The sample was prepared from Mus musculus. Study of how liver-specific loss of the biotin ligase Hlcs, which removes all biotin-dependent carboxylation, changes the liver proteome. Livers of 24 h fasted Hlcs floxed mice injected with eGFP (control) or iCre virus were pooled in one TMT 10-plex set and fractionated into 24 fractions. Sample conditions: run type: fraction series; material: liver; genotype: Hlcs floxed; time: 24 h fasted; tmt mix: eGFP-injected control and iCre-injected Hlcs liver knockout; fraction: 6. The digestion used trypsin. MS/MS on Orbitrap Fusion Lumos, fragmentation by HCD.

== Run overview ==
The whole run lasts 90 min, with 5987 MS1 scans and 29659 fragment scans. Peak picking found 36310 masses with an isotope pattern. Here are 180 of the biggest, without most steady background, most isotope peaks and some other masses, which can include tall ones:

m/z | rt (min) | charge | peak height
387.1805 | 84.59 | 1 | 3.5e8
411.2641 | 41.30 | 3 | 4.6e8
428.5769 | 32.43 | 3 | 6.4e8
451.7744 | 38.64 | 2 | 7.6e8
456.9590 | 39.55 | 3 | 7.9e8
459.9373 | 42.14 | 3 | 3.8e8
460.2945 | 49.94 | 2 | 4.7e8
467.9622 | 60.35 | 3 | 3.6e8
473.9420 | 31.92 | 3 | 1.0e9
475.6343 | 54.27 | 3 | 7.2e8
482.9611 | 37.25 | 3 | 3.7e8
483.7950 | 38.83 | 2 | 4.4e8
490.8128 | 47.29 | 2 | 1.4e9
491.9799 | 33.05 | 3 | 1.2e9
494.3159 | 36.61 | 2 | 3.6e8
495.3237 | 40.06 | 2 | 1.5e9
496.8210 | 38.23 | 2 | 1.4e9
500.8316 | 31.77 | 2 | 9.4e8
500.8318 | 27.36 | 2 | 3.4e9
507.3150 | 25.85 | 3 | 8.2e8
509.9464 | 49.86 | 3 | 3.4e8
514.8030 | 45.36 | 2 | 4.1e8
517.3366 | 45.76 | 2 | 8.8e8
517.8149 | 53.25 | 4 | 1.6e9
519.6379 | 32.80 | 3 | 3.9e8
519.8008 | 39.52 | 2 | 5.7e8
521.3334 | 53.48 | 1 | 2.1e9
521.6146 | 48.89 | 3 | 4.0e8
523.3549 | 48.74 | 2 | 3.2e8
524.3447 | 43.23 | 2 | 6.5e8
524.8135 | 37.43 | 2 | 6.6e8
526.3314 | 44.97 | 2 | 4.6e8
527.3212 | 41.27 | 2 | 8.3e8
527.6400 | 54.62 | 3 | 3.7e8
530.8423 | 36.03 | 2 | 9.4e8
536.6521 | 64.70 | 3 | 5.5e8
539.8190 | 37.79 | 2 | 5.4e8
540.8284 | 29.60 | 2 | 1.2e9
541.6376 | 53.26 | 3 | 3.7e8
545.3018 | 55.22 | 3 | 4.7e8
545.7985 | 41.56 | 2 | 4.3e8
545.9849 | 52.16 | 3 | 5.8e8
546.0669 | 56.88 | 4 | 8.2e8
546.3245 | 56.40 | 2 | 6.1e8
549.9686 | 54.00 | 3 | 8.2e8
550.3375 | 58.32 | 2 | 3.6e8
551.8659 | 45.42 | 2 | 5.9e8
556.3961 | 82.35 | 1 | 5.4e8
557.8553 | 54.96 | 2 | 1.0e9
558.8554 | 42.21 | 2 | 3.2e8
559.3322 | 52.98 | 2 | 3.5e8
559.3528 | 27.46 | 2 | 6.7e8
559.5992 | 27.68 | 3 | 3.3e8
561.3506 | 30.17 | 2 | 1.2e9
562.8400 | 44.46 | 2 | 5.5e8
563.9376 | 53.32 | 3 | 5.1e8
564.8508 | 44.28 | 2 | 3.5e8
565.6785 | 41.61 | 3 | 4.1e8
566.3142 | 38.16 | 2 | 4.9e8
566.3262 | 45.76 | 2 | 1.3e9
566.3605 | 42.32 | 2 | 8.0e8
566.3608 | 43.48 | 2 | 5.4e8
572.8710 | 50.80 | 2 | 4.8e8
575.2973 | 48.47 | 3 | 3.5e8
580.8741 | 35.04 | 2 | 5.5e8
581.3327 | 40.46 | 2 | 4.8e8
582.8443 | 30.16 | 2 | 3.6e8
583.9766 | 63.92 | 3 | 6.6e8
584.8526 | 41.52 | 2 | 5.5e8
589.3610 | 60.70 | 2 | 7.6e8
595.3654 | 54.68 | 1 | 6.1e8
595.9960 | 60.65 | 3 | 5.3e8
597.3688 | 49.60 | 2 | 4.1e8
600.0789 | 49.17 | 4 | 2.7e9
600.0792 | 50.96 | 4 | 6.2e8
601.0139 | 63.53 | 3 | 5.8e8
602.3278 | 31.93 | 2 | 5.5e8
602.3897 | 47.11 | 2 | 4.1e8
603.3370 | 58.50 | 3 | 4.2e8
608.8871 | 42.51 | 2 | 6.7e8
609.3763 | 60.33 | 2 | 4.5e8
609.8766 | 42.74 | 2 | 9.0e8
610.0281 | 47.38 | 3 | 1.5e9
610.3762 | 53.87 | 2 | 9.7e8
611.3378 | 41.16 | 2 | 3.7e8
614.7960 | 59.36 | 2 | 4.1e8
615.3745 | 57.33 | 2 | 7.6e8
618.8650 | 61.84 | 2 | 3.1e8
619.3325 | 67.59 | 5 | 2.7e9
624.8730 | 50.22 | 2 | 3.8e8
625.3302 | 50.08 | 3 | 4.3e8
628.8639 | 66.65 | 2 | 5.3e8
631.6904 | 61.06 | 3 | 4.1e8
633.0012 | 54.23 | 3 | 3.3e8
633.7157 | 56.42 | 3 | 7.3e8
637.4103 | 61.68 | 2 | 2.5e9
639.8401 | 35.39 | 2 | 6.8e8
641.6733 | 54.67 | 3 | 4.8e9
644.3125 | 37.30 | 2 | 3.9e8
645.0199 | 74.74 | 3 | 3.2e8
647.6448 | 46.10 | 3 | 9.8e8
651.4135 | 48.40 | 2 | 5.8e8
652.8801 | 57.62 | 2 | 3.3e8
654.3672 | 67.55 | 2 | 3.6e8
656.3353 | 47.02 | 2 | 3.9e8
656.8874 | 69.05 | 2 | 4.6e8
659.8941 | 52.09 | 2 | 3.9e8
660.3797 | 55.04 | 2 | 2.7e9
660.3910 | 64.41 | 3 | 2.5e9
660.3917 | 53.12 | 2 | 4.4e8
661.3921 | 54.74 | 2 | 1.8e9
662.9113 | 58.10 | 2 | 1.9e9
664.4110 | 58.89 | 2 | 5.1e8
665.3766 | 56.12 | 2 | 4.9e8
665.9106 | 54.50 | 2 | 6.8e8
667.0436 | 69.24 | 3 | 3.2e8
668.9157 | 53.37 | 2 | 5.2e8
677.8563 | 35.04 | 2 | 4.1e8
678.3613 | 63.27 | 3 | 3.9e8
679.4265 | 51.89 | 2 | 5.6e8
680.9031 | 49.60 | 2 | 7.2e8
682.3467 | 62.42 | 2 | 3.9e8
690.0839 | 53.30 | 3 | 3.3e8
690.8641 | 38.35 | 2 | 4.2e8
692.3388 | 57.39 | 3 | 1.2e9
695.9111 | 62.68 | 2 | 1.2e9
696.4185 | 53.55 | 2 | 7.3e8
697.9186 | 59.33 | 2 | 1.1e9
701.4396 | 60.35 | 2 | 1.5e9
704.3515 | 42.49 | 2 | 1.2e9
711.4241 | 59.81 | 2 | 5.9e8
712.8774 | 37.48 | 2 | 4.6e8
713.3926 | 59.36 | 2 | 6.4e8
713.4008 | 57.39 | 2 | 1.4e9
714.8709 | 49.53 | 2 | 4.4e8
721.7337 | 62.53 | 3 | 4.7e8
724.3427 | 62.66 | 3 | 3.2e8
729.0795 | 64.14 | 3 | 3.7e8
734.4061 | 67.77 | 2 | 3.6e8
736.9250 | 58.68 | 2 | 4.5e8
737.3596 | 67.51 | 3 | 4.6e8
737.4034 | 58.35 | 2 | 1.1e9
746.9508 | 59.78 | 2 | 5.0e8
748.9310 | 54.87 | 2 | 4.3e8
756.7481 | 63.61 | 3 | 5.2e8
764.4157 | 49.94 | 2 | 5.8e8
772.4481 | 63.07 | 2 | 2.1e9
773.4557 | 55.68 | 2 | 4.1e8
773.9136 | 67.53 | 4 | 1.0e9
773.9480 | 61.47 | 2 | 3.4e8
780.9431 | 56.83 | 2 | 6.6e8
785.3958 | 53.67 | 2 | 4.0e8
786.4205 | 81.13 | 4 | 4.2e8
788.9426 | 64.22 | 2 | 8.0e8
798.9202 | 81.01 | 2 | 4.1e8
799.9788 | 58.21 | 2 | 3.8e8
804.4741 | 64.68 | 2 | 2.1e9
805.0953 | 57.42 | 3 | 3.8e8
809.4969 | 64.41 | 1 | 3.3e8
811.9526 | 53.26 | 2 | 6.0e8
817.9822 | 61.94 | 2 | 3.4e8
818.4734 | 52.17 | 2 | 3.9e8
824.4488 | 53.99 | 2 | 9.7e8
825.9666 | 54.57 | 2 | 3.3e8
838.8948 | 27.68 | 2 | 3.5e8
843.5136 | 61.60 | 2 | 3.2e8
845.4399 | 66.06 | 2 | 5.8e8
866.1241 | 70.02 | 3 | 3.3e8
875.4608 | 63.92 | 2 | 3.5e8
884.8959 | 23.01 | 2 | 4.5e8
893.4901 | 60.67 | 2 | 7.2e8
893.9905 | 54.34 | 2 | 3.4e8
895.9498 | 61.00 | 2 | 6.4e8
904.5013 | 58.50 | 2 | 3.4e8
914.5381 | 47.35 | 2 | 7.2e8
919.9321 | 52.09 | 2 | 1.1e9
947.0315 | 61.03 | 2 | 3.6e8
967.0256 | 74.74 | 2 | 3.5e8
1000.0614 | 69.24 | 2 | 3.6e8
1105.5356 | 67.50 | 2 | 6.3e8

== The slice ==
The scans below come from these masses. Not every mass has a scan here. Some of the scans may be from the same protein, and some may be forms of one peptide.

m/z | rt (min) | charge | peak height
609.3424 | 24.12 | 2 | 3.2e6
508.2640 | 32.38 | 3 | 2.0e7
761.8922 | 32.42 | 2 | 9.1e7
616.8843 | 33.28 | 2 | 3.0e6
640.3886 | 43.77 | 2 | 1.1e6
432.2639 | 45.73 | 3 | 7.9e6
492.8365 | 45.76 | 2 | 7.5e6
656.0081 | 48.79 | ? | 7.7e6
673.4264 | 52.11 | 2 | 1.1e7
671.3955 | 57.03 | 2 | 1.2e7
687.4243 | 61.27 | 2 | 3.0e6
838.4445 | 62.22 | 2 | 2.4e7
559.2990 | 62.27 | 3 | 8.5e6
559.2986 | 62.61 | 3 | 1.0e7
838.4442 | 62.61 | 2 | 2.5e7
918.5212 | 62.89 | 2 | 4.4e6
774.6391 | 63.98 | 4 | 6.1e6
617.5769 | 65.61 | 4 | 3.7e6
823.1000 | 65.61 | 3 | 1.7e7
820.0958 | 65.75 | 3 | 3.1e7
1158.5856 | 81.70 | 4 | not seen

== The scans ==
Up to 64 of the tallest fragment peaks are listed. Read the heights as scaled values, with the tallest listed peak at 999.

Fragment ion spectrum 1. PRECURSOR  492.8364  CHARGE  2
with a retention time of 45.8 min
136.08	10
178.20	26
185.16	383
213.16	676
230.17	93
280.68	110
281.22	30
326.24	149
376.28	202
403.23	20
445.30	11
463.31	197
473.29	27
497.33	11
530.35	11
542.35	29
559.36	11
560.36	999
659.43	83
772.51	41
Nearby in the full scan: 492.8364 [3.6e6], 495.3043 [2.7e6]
Fragment ions:
| m/z | ion |
|---|---|
| 376.28 | y1 |
| 463.31 | y2 |
| 560.36 | y3 |
| 659.43 | y4 |
| 772.51 | y5 |
| 213.16 | b2 |
| 326.24 | b3 |
| 445.30 | y2-H2O |
| 542.35 | y3-H2O |
| 185.16 | a2 |
| 230.17 | tag ion |
First choice: IVLVPSK[+229.1629]
Posterior probability: 0.98

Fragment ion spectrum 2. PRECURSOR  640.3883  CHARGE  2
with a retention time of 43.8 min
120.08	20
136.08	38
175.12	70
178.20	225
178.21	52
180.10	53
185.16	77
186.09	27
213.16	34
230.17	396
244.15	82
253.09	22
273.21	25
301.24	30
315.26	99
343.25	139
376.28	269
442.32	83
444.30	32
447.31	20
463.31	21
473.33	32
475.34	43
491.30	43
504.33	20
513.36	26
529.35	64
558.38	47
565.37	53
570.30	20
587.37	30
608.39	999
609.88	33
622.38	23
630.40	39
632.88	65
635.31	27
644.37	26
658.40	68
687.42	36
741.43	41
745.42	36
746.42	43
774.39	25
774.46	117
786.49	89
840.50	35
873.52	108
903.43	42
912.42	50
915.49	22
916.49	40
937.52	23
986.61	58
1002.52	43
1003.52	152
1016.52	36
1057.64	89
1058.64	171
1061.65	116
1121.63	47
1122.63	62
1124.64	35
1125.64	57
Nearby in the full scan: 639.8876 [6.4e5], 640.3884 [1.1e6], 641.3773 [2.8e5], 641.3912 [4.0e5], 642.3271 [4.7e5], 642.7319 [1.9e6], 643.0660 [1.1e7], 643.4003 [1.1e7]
Fragment ions:
| m/z | ion |
|---|---|
| 376.28 | y1 |
| 475.34 | y2 |
| 622.38 | y3 |
| 937.52 | y6 |
| 343.25 | b1 |
| 442.32 | b2 |
| 529.35 | b3 |
| 658.40 | b4 |
| 558.38 | y3-CH4SO |
| 687.42 | y4-CH4SO |
| 774.46 | y5-CH4SO |
| 873.52 | y6-CH4SO |
| 741.43 | b5-CH4SO |
| 840.50 | b6-CH4SO |
| 315.26 | a1 |
| 630.40 | a4 |
| 608.39 | precursor-CH4SO 2+ |
| 230.17 | tag ion |
First choice: [+229.1629]-LVSEM[+15.9949]VK[+229.1629]
Posterior probability: 0.99

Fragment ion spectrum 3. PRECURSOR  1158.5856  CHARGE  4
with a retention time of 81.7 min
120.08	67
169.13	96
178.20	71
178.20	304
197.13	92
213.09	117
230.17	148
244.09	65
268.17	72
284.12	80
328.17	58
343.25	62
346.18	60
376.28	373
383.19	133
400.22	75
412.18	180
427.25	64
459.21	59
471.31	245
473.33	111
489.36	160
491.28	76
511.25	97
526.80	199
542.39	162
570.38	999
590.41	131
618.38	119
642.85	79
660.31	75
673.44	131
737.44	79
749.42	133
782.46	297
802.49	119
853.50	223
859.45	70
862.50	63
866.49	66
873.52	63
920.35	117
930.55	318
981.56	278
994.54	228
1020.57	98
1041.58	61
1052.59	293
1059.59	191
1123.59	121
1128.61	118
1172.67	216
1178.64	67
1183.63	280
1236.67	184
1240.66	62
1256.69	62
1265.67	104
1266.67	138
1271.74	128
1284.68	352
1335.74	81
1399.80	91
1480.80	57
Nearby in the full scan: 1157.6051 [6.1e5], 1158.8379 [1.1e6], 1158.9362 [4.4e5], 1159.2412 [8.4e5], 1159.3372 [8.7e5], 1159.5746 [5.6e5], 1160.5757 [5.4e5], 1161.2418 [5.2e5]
Fragment ions:
| m/z | ion |
|---|---|
| 376.28 | y1 |
| 489.36 | y2 |
| 590.41 | y3 |
| 737.44 | y4 |
| 866.49 | y5 |
| 994.54 | y7 |
| 1123.59 | y8 |
| 1236.67 | y9 |
| 1335.74 | y10 |
| 343.25 | b1 |
| 471.31 | b3 |
| 570.38 | b4 |
| 782.46 | b6 |
| 853.50 | b7 |
| 981.56 | b8 |
| 1052.59 | b9 |
| 1183.63 | b10 |
| 1284.68 | b11 |
| 1480.80 | b13 |
| 673.44 | y4-CH4SO |
| 802.49 | y5-CH4SO |
| 873.52 | y6-CH4SO |
| 930.55 | y7-CH4SO |
| 1059.59 | y8-CH4SO |
| 1172.67 | y9-CH4SO |
| 1271.74 | y10-CH4SO |
| 1399.80 | y11-CH4SO |
| 1266.67 | b11-H2O |
| 542.39 | a4 |
| 1256.69 | a11 |
| 169.13 | int VP-CO |
| 197.13 | int VP |
| 213.09 | int PD |
| 244.09 | int DQ |
| 268.17 | int PVA |
| 284.12 | int PDA |
| 328.17 | int PFT-H2O |
| 346.18 | int PFT |
| 383.19 | int VPDA |
| 412.18 | int PDAQ |
| 511.25 | int PVADQ |
| 660.31 | int PFTWQ |
| 120.08 | imm F |
| 230.17 | tag ion |
First choice: [+229.1629]-LAGVPDAQAMTPVADQLYEDFSSPFTWQVLEGAEM[+15.9949]TLK[+229.1629] via the M+1 peak
Posterior probability: 0.98

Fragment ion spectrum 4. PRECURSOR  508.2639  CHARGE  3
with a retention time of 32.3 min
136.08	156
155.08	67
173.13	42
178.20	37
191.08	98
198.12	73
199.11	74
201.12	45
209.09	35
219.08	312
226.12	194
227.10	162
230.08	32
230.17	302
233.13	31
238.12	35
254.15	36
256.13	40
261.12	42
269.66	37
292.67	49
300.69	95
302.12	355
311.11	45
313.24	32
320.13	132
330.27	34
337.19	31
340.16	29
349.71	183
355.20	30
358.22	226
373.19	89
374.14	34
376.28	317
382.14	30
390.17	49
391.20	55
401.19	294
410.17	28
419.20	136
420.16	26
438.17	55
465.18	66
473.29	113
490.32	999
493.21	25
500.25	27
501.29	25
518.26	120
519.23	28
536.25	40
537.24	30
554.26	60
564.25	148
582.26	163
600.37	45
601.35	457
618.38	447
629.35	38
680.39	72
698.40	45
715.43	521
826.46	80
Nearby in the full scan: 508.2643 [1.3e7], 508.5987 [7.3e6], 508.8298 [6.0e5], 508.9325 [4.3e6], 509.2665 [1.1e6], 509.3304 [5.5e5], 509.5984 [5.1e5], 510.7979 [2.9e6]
Fragment ions:
| m/z | ion |
|---|---|
| 376.28 | y1 |
| 490.32 | y2 |
| 618.38 | y3 |
| 715.43 | y4 |
| 358.22 | y4 2+ |
| 219.08 | b2 |
| 320.13 | b3 |
| 419.20 | b4 |
| 582.26 | b5 |
| 473.29 | y2-NH3 |
| 600.37 | y3-H2O |
| 601.35 | y3-NH3 |
| 698.40 | y4-NH3 |
| 349.71 | y4-NH3 2+ |
| 826.46 | y5-H2O |
| 155.08 | b2-CH4SO |
| 256.13 | b3-CH4SO |
| 302.12 | b3-H2O |
| 355.20 | b4-CH4SO |
| 401.19 | b4-H2O |
| 518.26 | b5-CH4SO |
| 564.25 | b5-H2O |
| 191.08 | a2 |
| 391.20 | a4 |
| 554.26 | a5 |
| 173.13 | int TV-CO |
| 198.12 | int PQ-CO |
| 199.11 | int PE-CO |
| 201.12 | int TV |
| 209.09 | int PE-H2O |
| 226.12 | int PQ |
| 227.10 | int PE |
| 233.13 | int YP-CO |
| 261.12 | int YP |
| 340.16 | int PQN |
| 390.17 | int YPE |
| 136.08 | imm Y |
| 230.17 | tag ion |
First choice: M[+15.9949]ATVYPEPQNK[+229.1629]
Posterior probability: 0.99

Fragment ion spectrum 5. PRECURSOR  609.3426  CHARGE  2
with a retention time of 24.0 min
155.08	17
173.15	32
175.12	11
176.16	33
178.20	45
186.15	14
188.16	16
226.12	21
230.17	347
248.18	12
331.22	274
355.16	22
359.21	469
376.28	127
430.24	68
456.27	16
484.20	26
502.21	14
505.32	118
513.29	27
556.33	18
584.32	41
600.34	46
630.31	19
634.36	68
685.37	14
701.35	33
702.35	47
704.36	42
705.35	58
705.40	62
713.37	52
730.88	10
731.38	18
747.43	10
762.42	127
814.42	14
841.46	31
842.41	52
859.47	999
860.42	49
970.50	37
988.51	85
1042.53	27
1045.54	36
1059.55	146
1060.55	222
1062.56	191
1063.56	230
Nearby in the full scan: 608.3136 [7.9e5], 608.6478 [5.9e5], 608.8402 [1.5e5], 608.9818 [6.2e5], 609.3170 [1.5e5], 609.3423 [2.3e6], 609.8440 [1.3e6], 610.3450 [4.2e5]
Fragment ions:
| m/z | ion |
|---|---|
| 376.28 | y1 |
| 505.32 | y2 |
| 634.36 | y3 |
| 705.40 | y4 |
| 762.42 | y5 |
| 859.47 | y6 |
| 430.24 | y6 2+ |
| 359.21 | b1 |
| 456.27 | b2 |
| 513.29 | b3 |
| 584.32 | b4 |
| 713.37 | b5 |
| 842.41 | b6 |
| 841.46 | y6-H2O |
| 331.22 | a1 |
| 556.33 | a4 |
| 685.37 | a5 |
| 814.42 | a6 |
| 600.34 | precursor-H2O 2+ |
| 155.08 | int PG |
| 226.12 | int PGA |
| 355.16 | int PGAE |
| 484.20 | int PGAEE |
| 230.17 | tag ion |
First choice: [+229.1629]-EPGAEEK[+229.1629]
Posterior probability: 0.99

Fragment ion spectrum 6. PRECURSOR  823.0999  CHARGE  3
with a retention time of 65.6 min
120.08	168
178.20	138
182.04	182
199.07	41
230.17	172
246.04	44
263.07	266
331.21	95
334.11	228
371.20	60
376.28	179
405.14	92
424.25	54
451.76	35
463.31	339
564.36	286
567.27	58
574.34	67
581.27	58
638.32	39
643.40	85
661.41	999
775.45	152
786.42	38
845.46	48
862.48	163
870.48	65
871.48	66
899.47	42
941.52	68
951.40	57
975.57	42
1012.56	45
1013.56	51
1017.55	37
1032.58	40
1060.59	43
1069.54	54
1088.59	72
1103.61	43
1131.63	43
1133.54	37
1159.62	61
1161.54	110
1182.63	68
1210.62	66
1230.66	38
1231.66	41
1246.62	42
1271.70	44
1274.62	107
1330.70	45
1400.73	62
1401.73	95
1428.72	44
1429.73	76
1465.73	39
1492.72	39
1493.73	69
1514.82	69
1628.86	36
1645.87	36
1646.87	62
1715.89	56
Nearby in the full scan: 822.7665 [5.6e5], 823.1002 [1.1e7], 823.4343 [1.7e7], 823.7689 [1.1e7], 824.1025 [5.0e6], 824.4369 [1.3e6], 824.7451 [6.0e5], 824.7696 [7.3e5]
Fragment ions:
| m/z | ion |
|---|---|
| 376.28 | y1 |
| 463.31 | y2 |
| 564.36 | y3 |
| 661.41 | y4 |
| 331.21 | y4 2+ |
| 775.45 | y5 |
| 862.48 | y6 |
| 975.57 | y7 |
| 263.07 | b2 |
| 334.11 | b3 |
| 405.14 | b4 |
| 951.40 | b8 |
| 1161.54 | b10 |
| 581.27 | b10 2+ |
| 1274.62 | b11 |
| 1492.72 | b13 |
| 643.40 | y4-H2O |
| 845.46 | y6-NH3 |
| 199.07 | b2-CH4SO |
| 1210.62 | b11-CH4SO |
| 1428.72 | b13-CH4SO |
| 1133.54 | a10 |
| 1246.62 | a11 |
| 120.08 | imm F |
| 230.17 | tag ion |
| 1429.73 | b13-CH4SO isotope |
| 1493.73 | b13 isotope |
First choice: DM[+15.9949]AAFNERPIIFALSNPTSK[+229.1629]
Posterior probability: 0.99

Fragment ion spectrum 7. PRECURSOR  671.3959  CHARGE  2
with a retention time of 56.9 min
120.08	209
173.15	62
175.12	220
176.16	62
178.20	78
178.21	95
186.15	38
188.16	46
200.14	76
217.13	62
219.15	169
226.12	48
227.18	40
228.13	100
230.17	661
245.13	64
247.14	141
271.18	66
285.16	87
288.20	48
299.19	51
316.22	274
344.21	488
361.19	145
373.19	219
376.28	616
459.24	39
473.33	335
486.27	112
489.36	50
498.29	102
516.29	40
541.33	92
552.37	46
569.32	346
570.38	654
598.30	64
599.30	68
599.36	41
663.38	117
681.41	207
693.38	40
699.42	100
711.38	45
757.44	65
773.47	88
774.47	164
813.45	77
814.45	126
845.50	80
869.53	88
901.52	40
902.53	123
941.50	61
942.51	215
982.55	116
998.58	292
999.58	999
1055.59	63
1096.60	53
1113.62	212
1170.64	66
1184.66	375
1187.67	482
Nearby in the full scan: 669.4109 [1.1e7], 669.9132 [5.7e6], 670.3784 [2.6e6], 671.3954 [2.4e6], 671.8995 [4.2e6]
Fragment ions:
| m/z | ion |
|---|---|
| 175.12 | y1 |
| 288.20 | y2 |
| 773.47 | y6 |
| 901.52 | y8 |
| 998.58 | y9 |
| 344.21 | b1 |
| 498.29 | b3 |
| 569.32 | b4 |
| 813.45 | b6 |
| 941.50 | b7 |
| 271.18 | y2-NH3 |
| 316.22 | a1 |
| 541.33 | a4 |
| 226.12 | int PGA |
| 373.19 | int PFQ |
| 486.27 | int PFQI |
| 598.30 | int PGAPFQ |
| 599.36 | int PFQII |
| 120.08 | imm F |
| 230.17 | tag ion |
First choice: [+229.1629]-NPGAPFQIIR
Posterior probability: 0.99

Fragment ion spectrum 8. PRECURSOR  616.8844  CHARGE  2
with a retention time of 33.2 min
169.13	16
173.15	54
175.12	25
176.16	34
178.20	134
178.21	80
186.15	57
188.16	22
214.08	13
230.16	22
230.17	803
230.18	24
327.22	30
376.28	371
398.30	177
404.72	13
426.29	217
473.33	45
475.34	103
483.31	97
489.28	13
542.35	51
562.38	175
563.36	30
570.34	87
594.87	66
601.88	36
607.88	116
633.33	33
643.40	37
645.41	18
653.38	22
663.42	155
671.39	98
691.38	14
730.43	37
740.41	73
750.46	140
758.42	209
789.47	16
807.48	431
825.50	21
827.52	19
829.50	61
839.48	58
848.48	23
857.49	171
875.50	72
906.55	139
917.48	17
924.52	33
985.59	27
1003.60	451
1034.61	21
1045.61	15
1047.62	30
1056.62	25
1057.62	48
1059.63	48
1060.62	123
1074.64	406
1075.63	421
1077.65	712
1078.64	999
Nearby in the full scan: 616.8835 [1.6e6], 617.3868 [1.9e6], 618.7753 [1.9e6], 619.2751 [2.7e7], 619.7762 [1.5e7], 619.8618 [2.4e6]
Fragment ions:
| m/z | ion |
|---|---|
| 376.28 | y1 |
| 475.34 | y2 |
| 562.38 | y3 |
| 663.42 | y4 |
| 750.46 | y5 |
| 807.48 | y6 |
| 906.55 | y7 |
| 327.22 | b1 |
| 426.29 | b2 |
| 483.31 | b3 |
| 570.34 | b4 |
| 671.39 | b5 |
| 758.42 | b6 |
| 857.49 | b7 |
| 645.41 | y4-H2O |
| 789.47 | y6-H2O |
| 653.38 | b5-H2O |
| 740.41 | b6-H2O |
| 839.48 | b7-H2O |
| 398.30 | a2 |
| 542.35 | a4 |
| 643.40 | a5 |
| 730.43 | a6 |
| 829.50 | a7 |
| 607.88 | precursor-H2O 2+ |
| 230.17 | tag ion |
First choice: [+229.1629]-PVGSTSVK[+229.1629]
Posterior probability: 0.99

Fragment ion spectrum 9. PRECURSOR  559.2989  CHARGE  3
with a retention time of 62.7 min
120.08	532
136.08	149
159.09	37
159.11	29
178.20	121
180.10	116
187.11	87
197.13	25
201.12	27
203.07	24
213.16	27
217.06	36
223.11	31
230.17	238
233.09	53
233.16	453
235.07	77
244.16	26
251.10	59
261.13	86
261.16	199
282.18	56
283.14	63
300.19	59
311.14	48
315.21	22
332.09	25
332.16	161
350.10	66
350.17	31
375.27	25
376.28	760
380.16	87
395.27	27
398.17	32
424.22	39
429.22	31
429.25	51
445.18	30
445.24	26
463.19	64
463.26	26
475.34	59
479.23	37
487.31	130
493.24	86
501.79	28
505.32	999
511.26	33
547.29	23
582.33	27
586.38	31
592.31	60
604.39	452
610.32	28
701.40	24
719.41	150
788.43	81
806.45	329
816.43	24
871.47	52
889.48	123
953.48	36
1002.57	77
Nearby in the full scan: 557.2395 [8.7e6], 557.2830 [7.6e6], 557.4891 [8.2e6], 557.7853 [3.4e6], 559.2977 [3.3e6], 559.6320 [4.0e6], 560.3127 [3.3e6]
Fragment ions:
| m/z | ion |
|---|---|
| 376.28 | y1 |
| 505.32 | y2 |
| 604.39 | y3 |
| 719.41 | y4 |
| 806.45 | y5 |
| 953.48 | y6 |
| 261.16 | b2 |
| 424.22 | b3 |
| 511.26 | b4 |
| 610.32 | b5 |
| 487.31 | y2-H2O |
| 244.16 | y2-H2O 2+ |
| 586.38 | y3-H2O |
| 701.40 | y4-H2O |
| 788.43 | y5-H2O |
| 889.48 | y6-CH4SO |
| 1002.57 | y7-CH4SO |
| 493.24 | b4-H2O |
| 592.31 | b5-H2O |
| 233.16 | a2 |
| 582.33 | a5 |
| 159.11 | int SV-CO |
| 187.11 | int SV |
| 203.07 | int SD |
| 213.16 | int VL |
| 217.06 | int M[+15.9949]S-H2O |
| 223.11 | int YS-CO |
| 233.09 | int YS-H2O |
| 235.07 | int M[+15.9949]S |
| 251.10 | int YS |
| 261.13 | int LM[+15.9949] |
| 282.18 | int SVL-H2O |
| 283.14 | int FY-CO |
| 300.19 | int SVL |
| 311.14 | int FY |
| 332.09 | int M[+15.9949]SD-H2O |
| 332.16 | int YSV-H2O |
| 350.10 | int M[+15.9949]SD |
| 350.17 | int YSV |
| 380.16 | int FYS-H2O |
| 398.17 | int FYS |
| 463.19 | int LM[+15.9949]SD |
| 463.26 | int YSVL |
| 120.08 | imm F |
| 136.08 | imm Y |
| 230.17 | tag ion |
First choice: LFYSVLM[+15.9949]SDVEK[+229.1629]
Posterior probability: 0.99

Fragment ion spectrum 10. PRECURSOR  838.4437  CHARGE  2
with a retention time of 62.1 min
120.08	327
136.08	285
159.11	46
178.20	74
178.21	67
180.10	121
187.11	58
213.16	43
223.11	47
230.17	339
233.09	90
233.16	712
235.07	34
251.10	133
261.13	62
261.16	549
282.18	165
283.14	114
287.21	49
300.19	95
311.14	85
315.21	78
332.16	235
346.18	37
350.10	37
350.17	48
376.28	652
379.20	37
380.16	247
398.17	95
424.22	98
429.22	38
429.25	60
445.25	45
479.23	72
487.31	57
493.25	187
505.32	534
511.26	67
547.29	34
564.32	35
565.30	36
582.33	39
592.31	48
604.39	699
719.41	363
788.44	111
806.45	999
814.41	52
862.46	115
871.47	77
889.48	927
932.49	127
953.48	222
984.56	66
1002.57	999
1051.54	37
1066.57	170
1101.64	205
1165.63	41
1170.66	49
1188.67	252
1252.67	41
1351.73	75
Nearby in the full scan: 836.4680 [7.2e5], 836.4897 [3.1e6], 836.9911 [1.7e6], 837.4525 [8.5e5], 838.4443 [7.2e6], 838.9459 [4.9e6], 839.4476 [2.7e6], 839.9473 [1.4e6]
Same neutral mass as scan 9, in a different charge state. The peaks in common include scan 9's b3, b4, y1, y2, y3, y4, y5 and y6.
Fragment ions:
| m/z | ion |
|---|---|
| 376.28 | y1 |
| 505.32 | y2 |
| 604.39 | y3 |
| 719.41 | y4 |
| 806.45 | y5 |
| 953.48 | y6 |
| 1066.57 | y7 |
| 1165.63 | y8 |
| 1252.67 | y9 |
| 261.16 | b2 |
| 424.22 | b3 |
| 511.26 | b4 |
| 487.31 | y2-H2O |
| 788.44 | y5-H2O |
| 889.48 | y6-CH4SO |
| 1002.57 | y7-CH4SO |
| 1101.64 | y8-CH4SO |
| 1188.67 | y9-CH4SO |
| 1351.73 | y10-CH4SO |
| 493.25 | b4-H2O |
| 592.31 | b5-H2O |
| 233.16 | a2 |
| 159.11 | int SV-CO |
| 187.11 | int SV |
| 213.16 | int VL |
| 223.11 | int YS-CO |
| 233.09 | int YS-H2O |
| 235.07 | int M[+15.9949]S |
| 251.10 | int YS |
| 261.13 | int LM[+15.9949] |
| 282.18 | int SVL-H2O |
| 283.14 | int FY-CO |
| 300.19 | int SVL |
| 311.14 | int FY |
| 332.16 | int YSV-H2O |
| 350.10 | int M[+15.9949]SD |
| 350.17 | int YSV |
| 380.16 | int FYS-H2O |
| 398.17 | int FYS |
| 120.08 | imm F |
| 136.08 | imm Y |
| 230.17 | tag ion |
First choice: LFYSVLM[+15.9949]SDVEK[+229.1629]
Posterior probability: 0.99

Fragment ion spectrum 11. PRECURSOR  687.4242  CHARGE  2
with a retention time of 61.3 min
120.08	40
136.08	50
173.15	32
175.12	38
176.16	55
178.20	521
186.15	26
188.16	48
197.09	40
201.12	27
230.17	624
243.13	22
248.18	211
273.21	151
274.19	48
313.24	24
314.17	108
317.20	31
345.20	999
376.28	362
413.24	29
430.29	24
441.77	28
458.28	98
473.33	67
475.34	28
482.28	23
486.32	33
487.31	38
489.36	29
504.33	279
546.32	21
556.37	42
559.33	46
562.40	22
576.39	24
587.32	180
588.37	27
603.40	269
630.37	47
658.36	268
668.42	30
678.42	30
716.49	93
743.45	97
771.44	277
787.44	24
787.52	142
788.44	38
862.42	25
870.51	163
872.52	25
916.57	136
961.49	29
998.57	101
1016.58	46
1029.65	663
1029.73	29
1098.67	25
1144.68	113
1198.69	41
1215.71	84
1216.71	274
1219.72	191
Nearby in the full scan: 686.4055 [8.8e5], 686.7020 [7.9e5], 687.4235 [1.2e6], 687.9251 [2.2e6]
Fragment ions:
| m/z | ion |
|---|---|
| 376.28 | y1 |
| 504.33 | y2 |
| 603.40 | y3 |
| 716.49 | y4 |
| 787.52 | y5 |
| 916.57 | y6 |
| 1029.65 | y7 |
| 345.20 | b1 |
| 458.28 | b2 |
| 587.32 | b3 |
| 658.36 | b4 |
| 771.44 | b5 |
| 870.51 | b6 |
| 998.57 | b7 |
| 486.32 | y2-H2O |
| 487.31 | y2-NH3 |
| 317.20 | a1 |
| 430.29 | a2 |
| 559.33 | a3 |
| 630.37 | a4 |
| 743.45 | a5 |
| 678.42 | precursor-H2O 2+ |
| 243.13 | int LE |
| 314.17 | int LEA |
| 413.24 | int EAIV |
| 230.17 | tag ion |
First choice: [+229.1629]-N[+0.9840]LEAIVQK[+229.1629]
Posterior probability: 0.99

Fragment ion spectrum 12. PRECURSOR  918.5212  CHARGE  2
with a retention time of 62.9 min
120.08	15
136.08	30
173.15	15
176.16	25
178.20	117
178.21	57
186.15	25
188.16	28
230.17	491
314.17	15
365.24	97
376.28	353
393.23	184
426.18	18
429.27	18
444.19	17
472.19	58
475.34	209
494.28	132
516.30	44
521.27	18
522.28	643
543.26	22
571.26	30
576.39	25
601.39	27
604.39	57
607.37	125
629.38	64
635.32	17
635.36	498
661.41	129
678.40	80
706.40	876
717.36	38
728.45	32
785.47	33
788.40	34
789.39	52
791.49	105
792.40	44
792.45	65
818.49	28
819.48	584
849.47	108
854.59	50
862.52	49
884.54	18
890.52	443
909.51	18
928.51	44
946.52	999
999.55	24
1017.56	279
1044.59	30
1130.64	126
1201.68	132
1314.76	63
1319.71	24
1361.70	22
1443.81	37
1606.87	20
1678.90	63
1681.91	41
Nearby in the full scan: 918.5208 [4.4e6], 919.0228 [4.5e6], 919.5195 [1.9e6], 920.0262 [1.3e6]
Fragment ions:
| m/z | ion |
|---|---|
| 376.28 | y1 |
| 475.34 | y2 |
| 604.39 | y3 |
| 661.41 | y4 |
| 792.45 | y5 |
| 849.47 | y6 |
| 946.52 | y7 |
| 1017.56 | y8 |
| 1130.64 | y9 |
| 1201.68 | y10 |
| 1314.76 | y11 |
| 1443.81 | y12 |
| 393.23 | b1 |
| 522.28 | b2 |
| 635.36 | b3 |
| 706.40 | b4 |
| 819.48 | b5 |
| 890.52 | b6 |
| 1044.59 | b8 |
| 1361.70 | b11 |
| 928.51 | y7-H2O |
| 999.55 | y8-H2O |
| 365.24 | a1 |
| 494.28 | a2 |
| 607.37 | a3 |
| 678.40 | a4 |
| 791.49 | a5 |
| 862.52 | a6 |
| 909.51 | precursor-H2O 2+ |
| 314.17 | int EIA |
| 472.19 | int PGMGE |
| 571.26 | int PGMGEV |
| 136.08 | imm Y |
| 230.17 | tag ion |
First choice: [+229.1629]-YEIALAPGMGEVK[+229.1629]
Posterior probability: 0.99

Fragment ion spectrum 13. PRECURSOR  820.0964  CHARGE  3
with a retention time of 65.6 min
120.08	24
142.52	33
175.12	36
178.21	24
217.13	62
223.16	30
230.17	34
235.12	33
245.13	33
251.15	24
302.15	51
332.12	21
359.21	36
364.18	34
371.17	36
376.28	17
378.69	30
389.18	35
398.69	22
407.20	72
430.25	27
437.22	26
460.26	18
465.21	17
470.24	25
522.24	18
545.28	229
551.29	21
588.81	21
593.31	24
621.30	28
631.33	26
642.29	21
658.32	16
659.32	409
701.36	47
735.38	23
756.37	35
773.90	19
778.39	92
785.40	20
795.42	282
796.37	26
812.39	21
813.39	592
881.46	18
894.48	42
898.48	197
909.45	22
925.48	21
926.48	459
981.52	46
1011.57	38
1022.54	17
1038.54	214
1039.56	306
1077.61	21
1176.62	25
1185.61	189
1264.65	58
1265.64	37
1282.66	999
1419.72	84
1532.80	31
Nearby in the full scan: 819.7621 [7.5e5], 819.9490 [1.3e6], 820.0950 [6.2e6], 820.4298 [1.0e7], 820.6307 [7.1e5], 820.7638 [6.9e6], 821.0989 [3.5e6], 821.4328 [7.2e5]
Fragment ions:
| m/z | ion |
|---|---|
| 175.12 | y1 |
| 551.29 | y5 |
| 795.42 | y7 |
| 894.48 | y8 |
| 981.52 | y9 |
| 1038.54 | y10 |
| 1185.61 | y11 |
| 593.31 | y11 2+ |
| 1282.66 | y12 |
| 1419.72 | y13 |
| 1532.80 | y14 |
| 359.21 | b1 |
| 430.25 | b2 |
| 545.28 | b3 |
| 659.32 | b4 |
| 756.37 | b5 |
| 813.39 | b6 |
| 926.48 | b7 |
| 1039.56 | b8 |
| 1176.62 | b9 |
| 588.81 | b9 2+ |
| 778.39 | y7-NH3 |
| 1264.65 | y12-H2O |
| 1265.64 | y12-NH3 |
| 701.36 | y13-H2O 2+ |
| 642.29 | b4-NH3 |
| 796.37 | b6-NH3 |
| 909.45 | b7-NH3 |
| 1022.54 | b8-NH3 |
| 773.90 | b13-H2O 2+ |
| 631.33 | a4 |
| 785.40 | a6 |
| 898.48 | a7 |
| 1011.57 | a8 |
| 217.13 | int PF-CO |
| 223.16 | int LH-CO |
| 235.12 | int HP |
| 245.13 | int PF |
| 251.15 | int LH |
| 302.15 | int PFG |
| 389.18 | int PFGS |
| 465.21 | int PFGY |
| 522.24 | int PFGYG |
| 621.30 | int PFGYGV |
| 120.08 | imm F |
| 230.17 | tag ion |
First choice: [+229.1629]-EADNPGILHPFGSVPFGYGVR
Posterior probability: 0.99

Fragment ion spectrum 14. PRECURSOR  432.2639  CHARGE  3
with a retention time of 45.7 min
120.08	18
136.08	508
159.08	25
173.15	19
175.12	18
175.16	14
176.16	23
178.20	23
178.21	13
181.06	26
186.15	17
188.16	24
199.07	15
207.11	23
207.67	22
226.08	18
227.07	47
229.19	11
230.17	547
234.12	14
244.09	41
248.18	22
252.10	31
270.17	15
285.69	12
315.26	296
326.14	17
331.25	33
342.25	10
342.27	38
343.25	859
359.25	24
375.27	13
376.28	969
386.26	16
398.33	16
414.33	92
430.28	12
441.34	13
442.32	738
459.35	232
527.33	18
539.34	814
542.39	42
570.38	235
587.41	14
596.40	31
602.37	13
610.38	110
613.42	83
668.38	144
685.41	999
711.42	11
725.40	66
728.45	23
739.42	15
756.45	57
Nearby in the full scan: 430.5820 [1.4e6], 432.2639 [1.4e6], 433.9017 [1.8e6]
Fragment ions:
| m/z | ion |
|---|---|
| 376.28 | y1 |
| 539.34 | y2 |
| 270.17 | y2 2+ |
| 610.38 | y3 |
| 725.40 | y4 |
| 343.25 | b1 |
| 442.32 | b2 |
| 570.38 | b3 |
| 685.41 | b4 |
| 756.45 | b5 |
| 359.25 | y1-NH3 |
| 668.38 | b4-NH3 |
| 739.42 | b5-NH3 |
| 315.26 | a1 |
| 414.33 | a2 |
| 542.39 | a3 |
| 728.45 | a5 |
| 244.09 | int QD |
| 136.08 | imm Y |
| 230.17 | tag ion |
First choice: [+229.1629]-IVQDAYK[+229.1629]
Posterior probability: 0.99

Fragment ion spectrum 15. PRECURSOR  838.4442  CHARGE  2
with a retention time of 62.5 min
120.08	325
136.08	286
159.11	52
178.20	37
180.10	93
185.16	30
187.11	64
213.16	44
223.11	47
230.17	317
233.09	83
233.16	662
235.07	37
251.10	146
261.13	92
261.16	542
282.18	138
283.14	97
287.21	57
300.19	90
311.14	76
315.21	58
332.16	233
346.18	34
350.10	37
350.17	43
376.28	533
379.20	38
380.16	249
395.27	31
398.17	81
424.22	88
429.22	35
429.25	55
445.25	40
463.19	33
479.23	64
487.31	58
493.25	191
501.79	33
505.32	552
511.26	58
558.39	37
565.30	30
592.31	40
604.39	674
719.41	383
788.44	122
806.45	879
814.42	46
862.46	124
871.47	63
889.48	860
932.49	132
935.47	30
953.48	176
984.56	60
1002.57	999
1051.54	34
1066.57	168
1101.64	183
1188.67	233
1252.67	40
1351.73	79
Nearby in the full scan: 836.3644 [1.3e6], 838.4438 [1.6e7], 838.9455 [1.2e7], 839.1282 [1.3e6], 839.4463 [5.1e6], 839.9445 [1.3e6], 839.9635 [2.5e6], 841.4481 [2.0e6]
The same precursor as scan 10 and at about the same time. The peaks in common include that scan's y1, y2, y3, y4, y5, y6, y7 and y9.
Fragment ions:
| m/z | ion |
|---|---|
| 376.28 | y1 |
| 505.32 | y2 |
| 604.39 | y3 |
| 719.41 | y4 |
| 806.45 | y5 |
| 953.48 | y6 |
| 1066.57 | y7 |
| 1252.67 | y9 |
| 261.16 | b2 |
| 424.22 | b3 |
| 511.26 | b4 |
| 487.31 | y2-H2O |
| 788.44 | y5-H2O |
| 889.48 | y6-CH4SO |
| 935.47 | y6-H2O |
| 1002.57 | y7-CH4SO |
| 1101.64 | y8-CH4SO |
| 1188.67 | y9-CH4SO |
| 1351.73 | y10-CH4SO |
| 493.25 | b4-H2O |
| 592.31 | b5-H2O |
| 233.16 | a2 |
| 159.11 | int SV-CO |
| 185.16 | int VL-CO |
| 187.11 | int SV |
| 213.16 | int VL |
| 223.11 | int YS-CO |
| 233.09 | int YS-H2O |
| 235.07 | int M[+15.9949]S |
| 251.10 | int YS |
| 261.13 | int LM[+15.9949] |
| 282.18 | int SVL-H2O |
| 283.14 | int FY-CO |
| 300.19 | int SVL |
| 311.14 | int FY |
| 332.16 | int YSV-H2O |
| 350.10 | int M[+15.9949]SD |
| 350.17 | int YSV |
| 380.16 | int FYS-H2O |
| 398.17 | int FYS |
| 463.19 | int LM[+15.9949]SD |
| 120.08 | imm F |
| 136.08 | imm Y |
| 230.17 | tag ion |
First choice: LFYSVLM[+15.9949]SDVEK[+229.1629]
Posterior probability: 0.99

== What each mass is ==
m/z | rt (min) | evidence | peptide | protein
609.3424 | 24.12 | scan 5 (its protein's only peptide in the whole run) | [+229.1629]-EPGAEEK[+229.1629] | Dnajb1 (rests on one peptide)
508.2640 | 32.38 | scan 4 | M[+15.9949]ATVYPEPQNK[+229.1629] | Me1
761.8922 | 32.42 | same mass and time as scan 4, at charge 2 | M[+15.9949]ATVYPEPQNK[+229.1629] | Me1
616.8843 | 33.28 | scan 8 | [+229.1629]-PVGSTSVK[+229.1629] | Pdlim5
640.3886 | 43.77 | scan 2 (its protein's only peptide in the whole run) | [+229.1629]-LVSEM[+15.9949]VK[+229.1629] | Ppp4r1 (rests on one peptide)
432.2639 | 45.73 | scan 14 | [+229.1629]-IVQDAYK[+229.1629] | Me1
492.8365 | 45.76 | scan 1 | IVLVPSK[+229.1629] | Cyp27a1 (or a close relative)
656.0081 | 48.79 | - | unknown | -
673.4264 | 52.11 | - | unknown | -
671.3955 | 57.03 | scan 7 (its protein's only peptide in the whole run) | [+229.1629]-NPGAPFQIIR | Pter (rests on one peptide)
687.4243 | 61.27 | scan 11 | [+229.1629]-N[+0.9840]LEAIVQK[+229.1629] | Me1
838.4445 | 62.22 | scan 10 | LFYSVLM[+15.9949]SDVEK[+229.1629] | Me1
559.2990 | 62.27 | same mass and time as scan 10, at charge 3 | LFYSVLM[+15.9949]SDVEK[+229.1629] | Me1
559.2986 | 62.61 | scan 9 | LFYSVLM[+15.9949]SDVEK[+229.1629] | Me1
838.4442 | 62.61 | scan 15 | LFYSVLM[+15.9949]SDVEK[+229.1629] | Me1
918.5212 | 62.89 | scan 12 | [+229.1629]-YEIALAPGMGEVK[+229.1629] | Cyp27a1
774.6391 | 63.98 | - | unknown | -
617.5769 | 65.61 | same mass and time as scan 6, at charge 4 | DM[+15.9949]AAFNERPIIFALSNPTSK[+229.1629] | Me1
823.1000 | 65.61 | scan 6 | DM[+15.9949]AAFNERPIIFALSNPTSK[+229.1629] | Me1
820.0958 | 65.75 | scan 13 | [+229.1629]-EADNPGILHPFGSVPFGYGVR | Cyp27a1
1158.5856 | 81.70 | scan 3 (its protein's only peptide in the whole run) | [+229.1629]-LAGVPDAQAMTPVADQLYEDFSSPFTWQVLEGAEM[+15.9949]TLK[+229.1629] via the M+1 peak | Hdhd3 (rests on one peptide)

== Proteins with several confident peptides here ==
- Scans 1, 12 and 13: 3 peptides of Sterol 26-hydroxylase, mitochondrial (Cyp27a1, Q9DBG1). These scans cover residues 457-477, 500-512 and 517-523 of its 533 residues. 1 of the peptides could also come from a close relative.
- Scans 4, 6, 9, 10, 11, 14 and 15: 5 peptides of NADP-dependent malic enzyme (Me1, P06801). These scans cover residues 85-96, 363-370, 393-412, 517-523 and 526-536 of its 572 residues.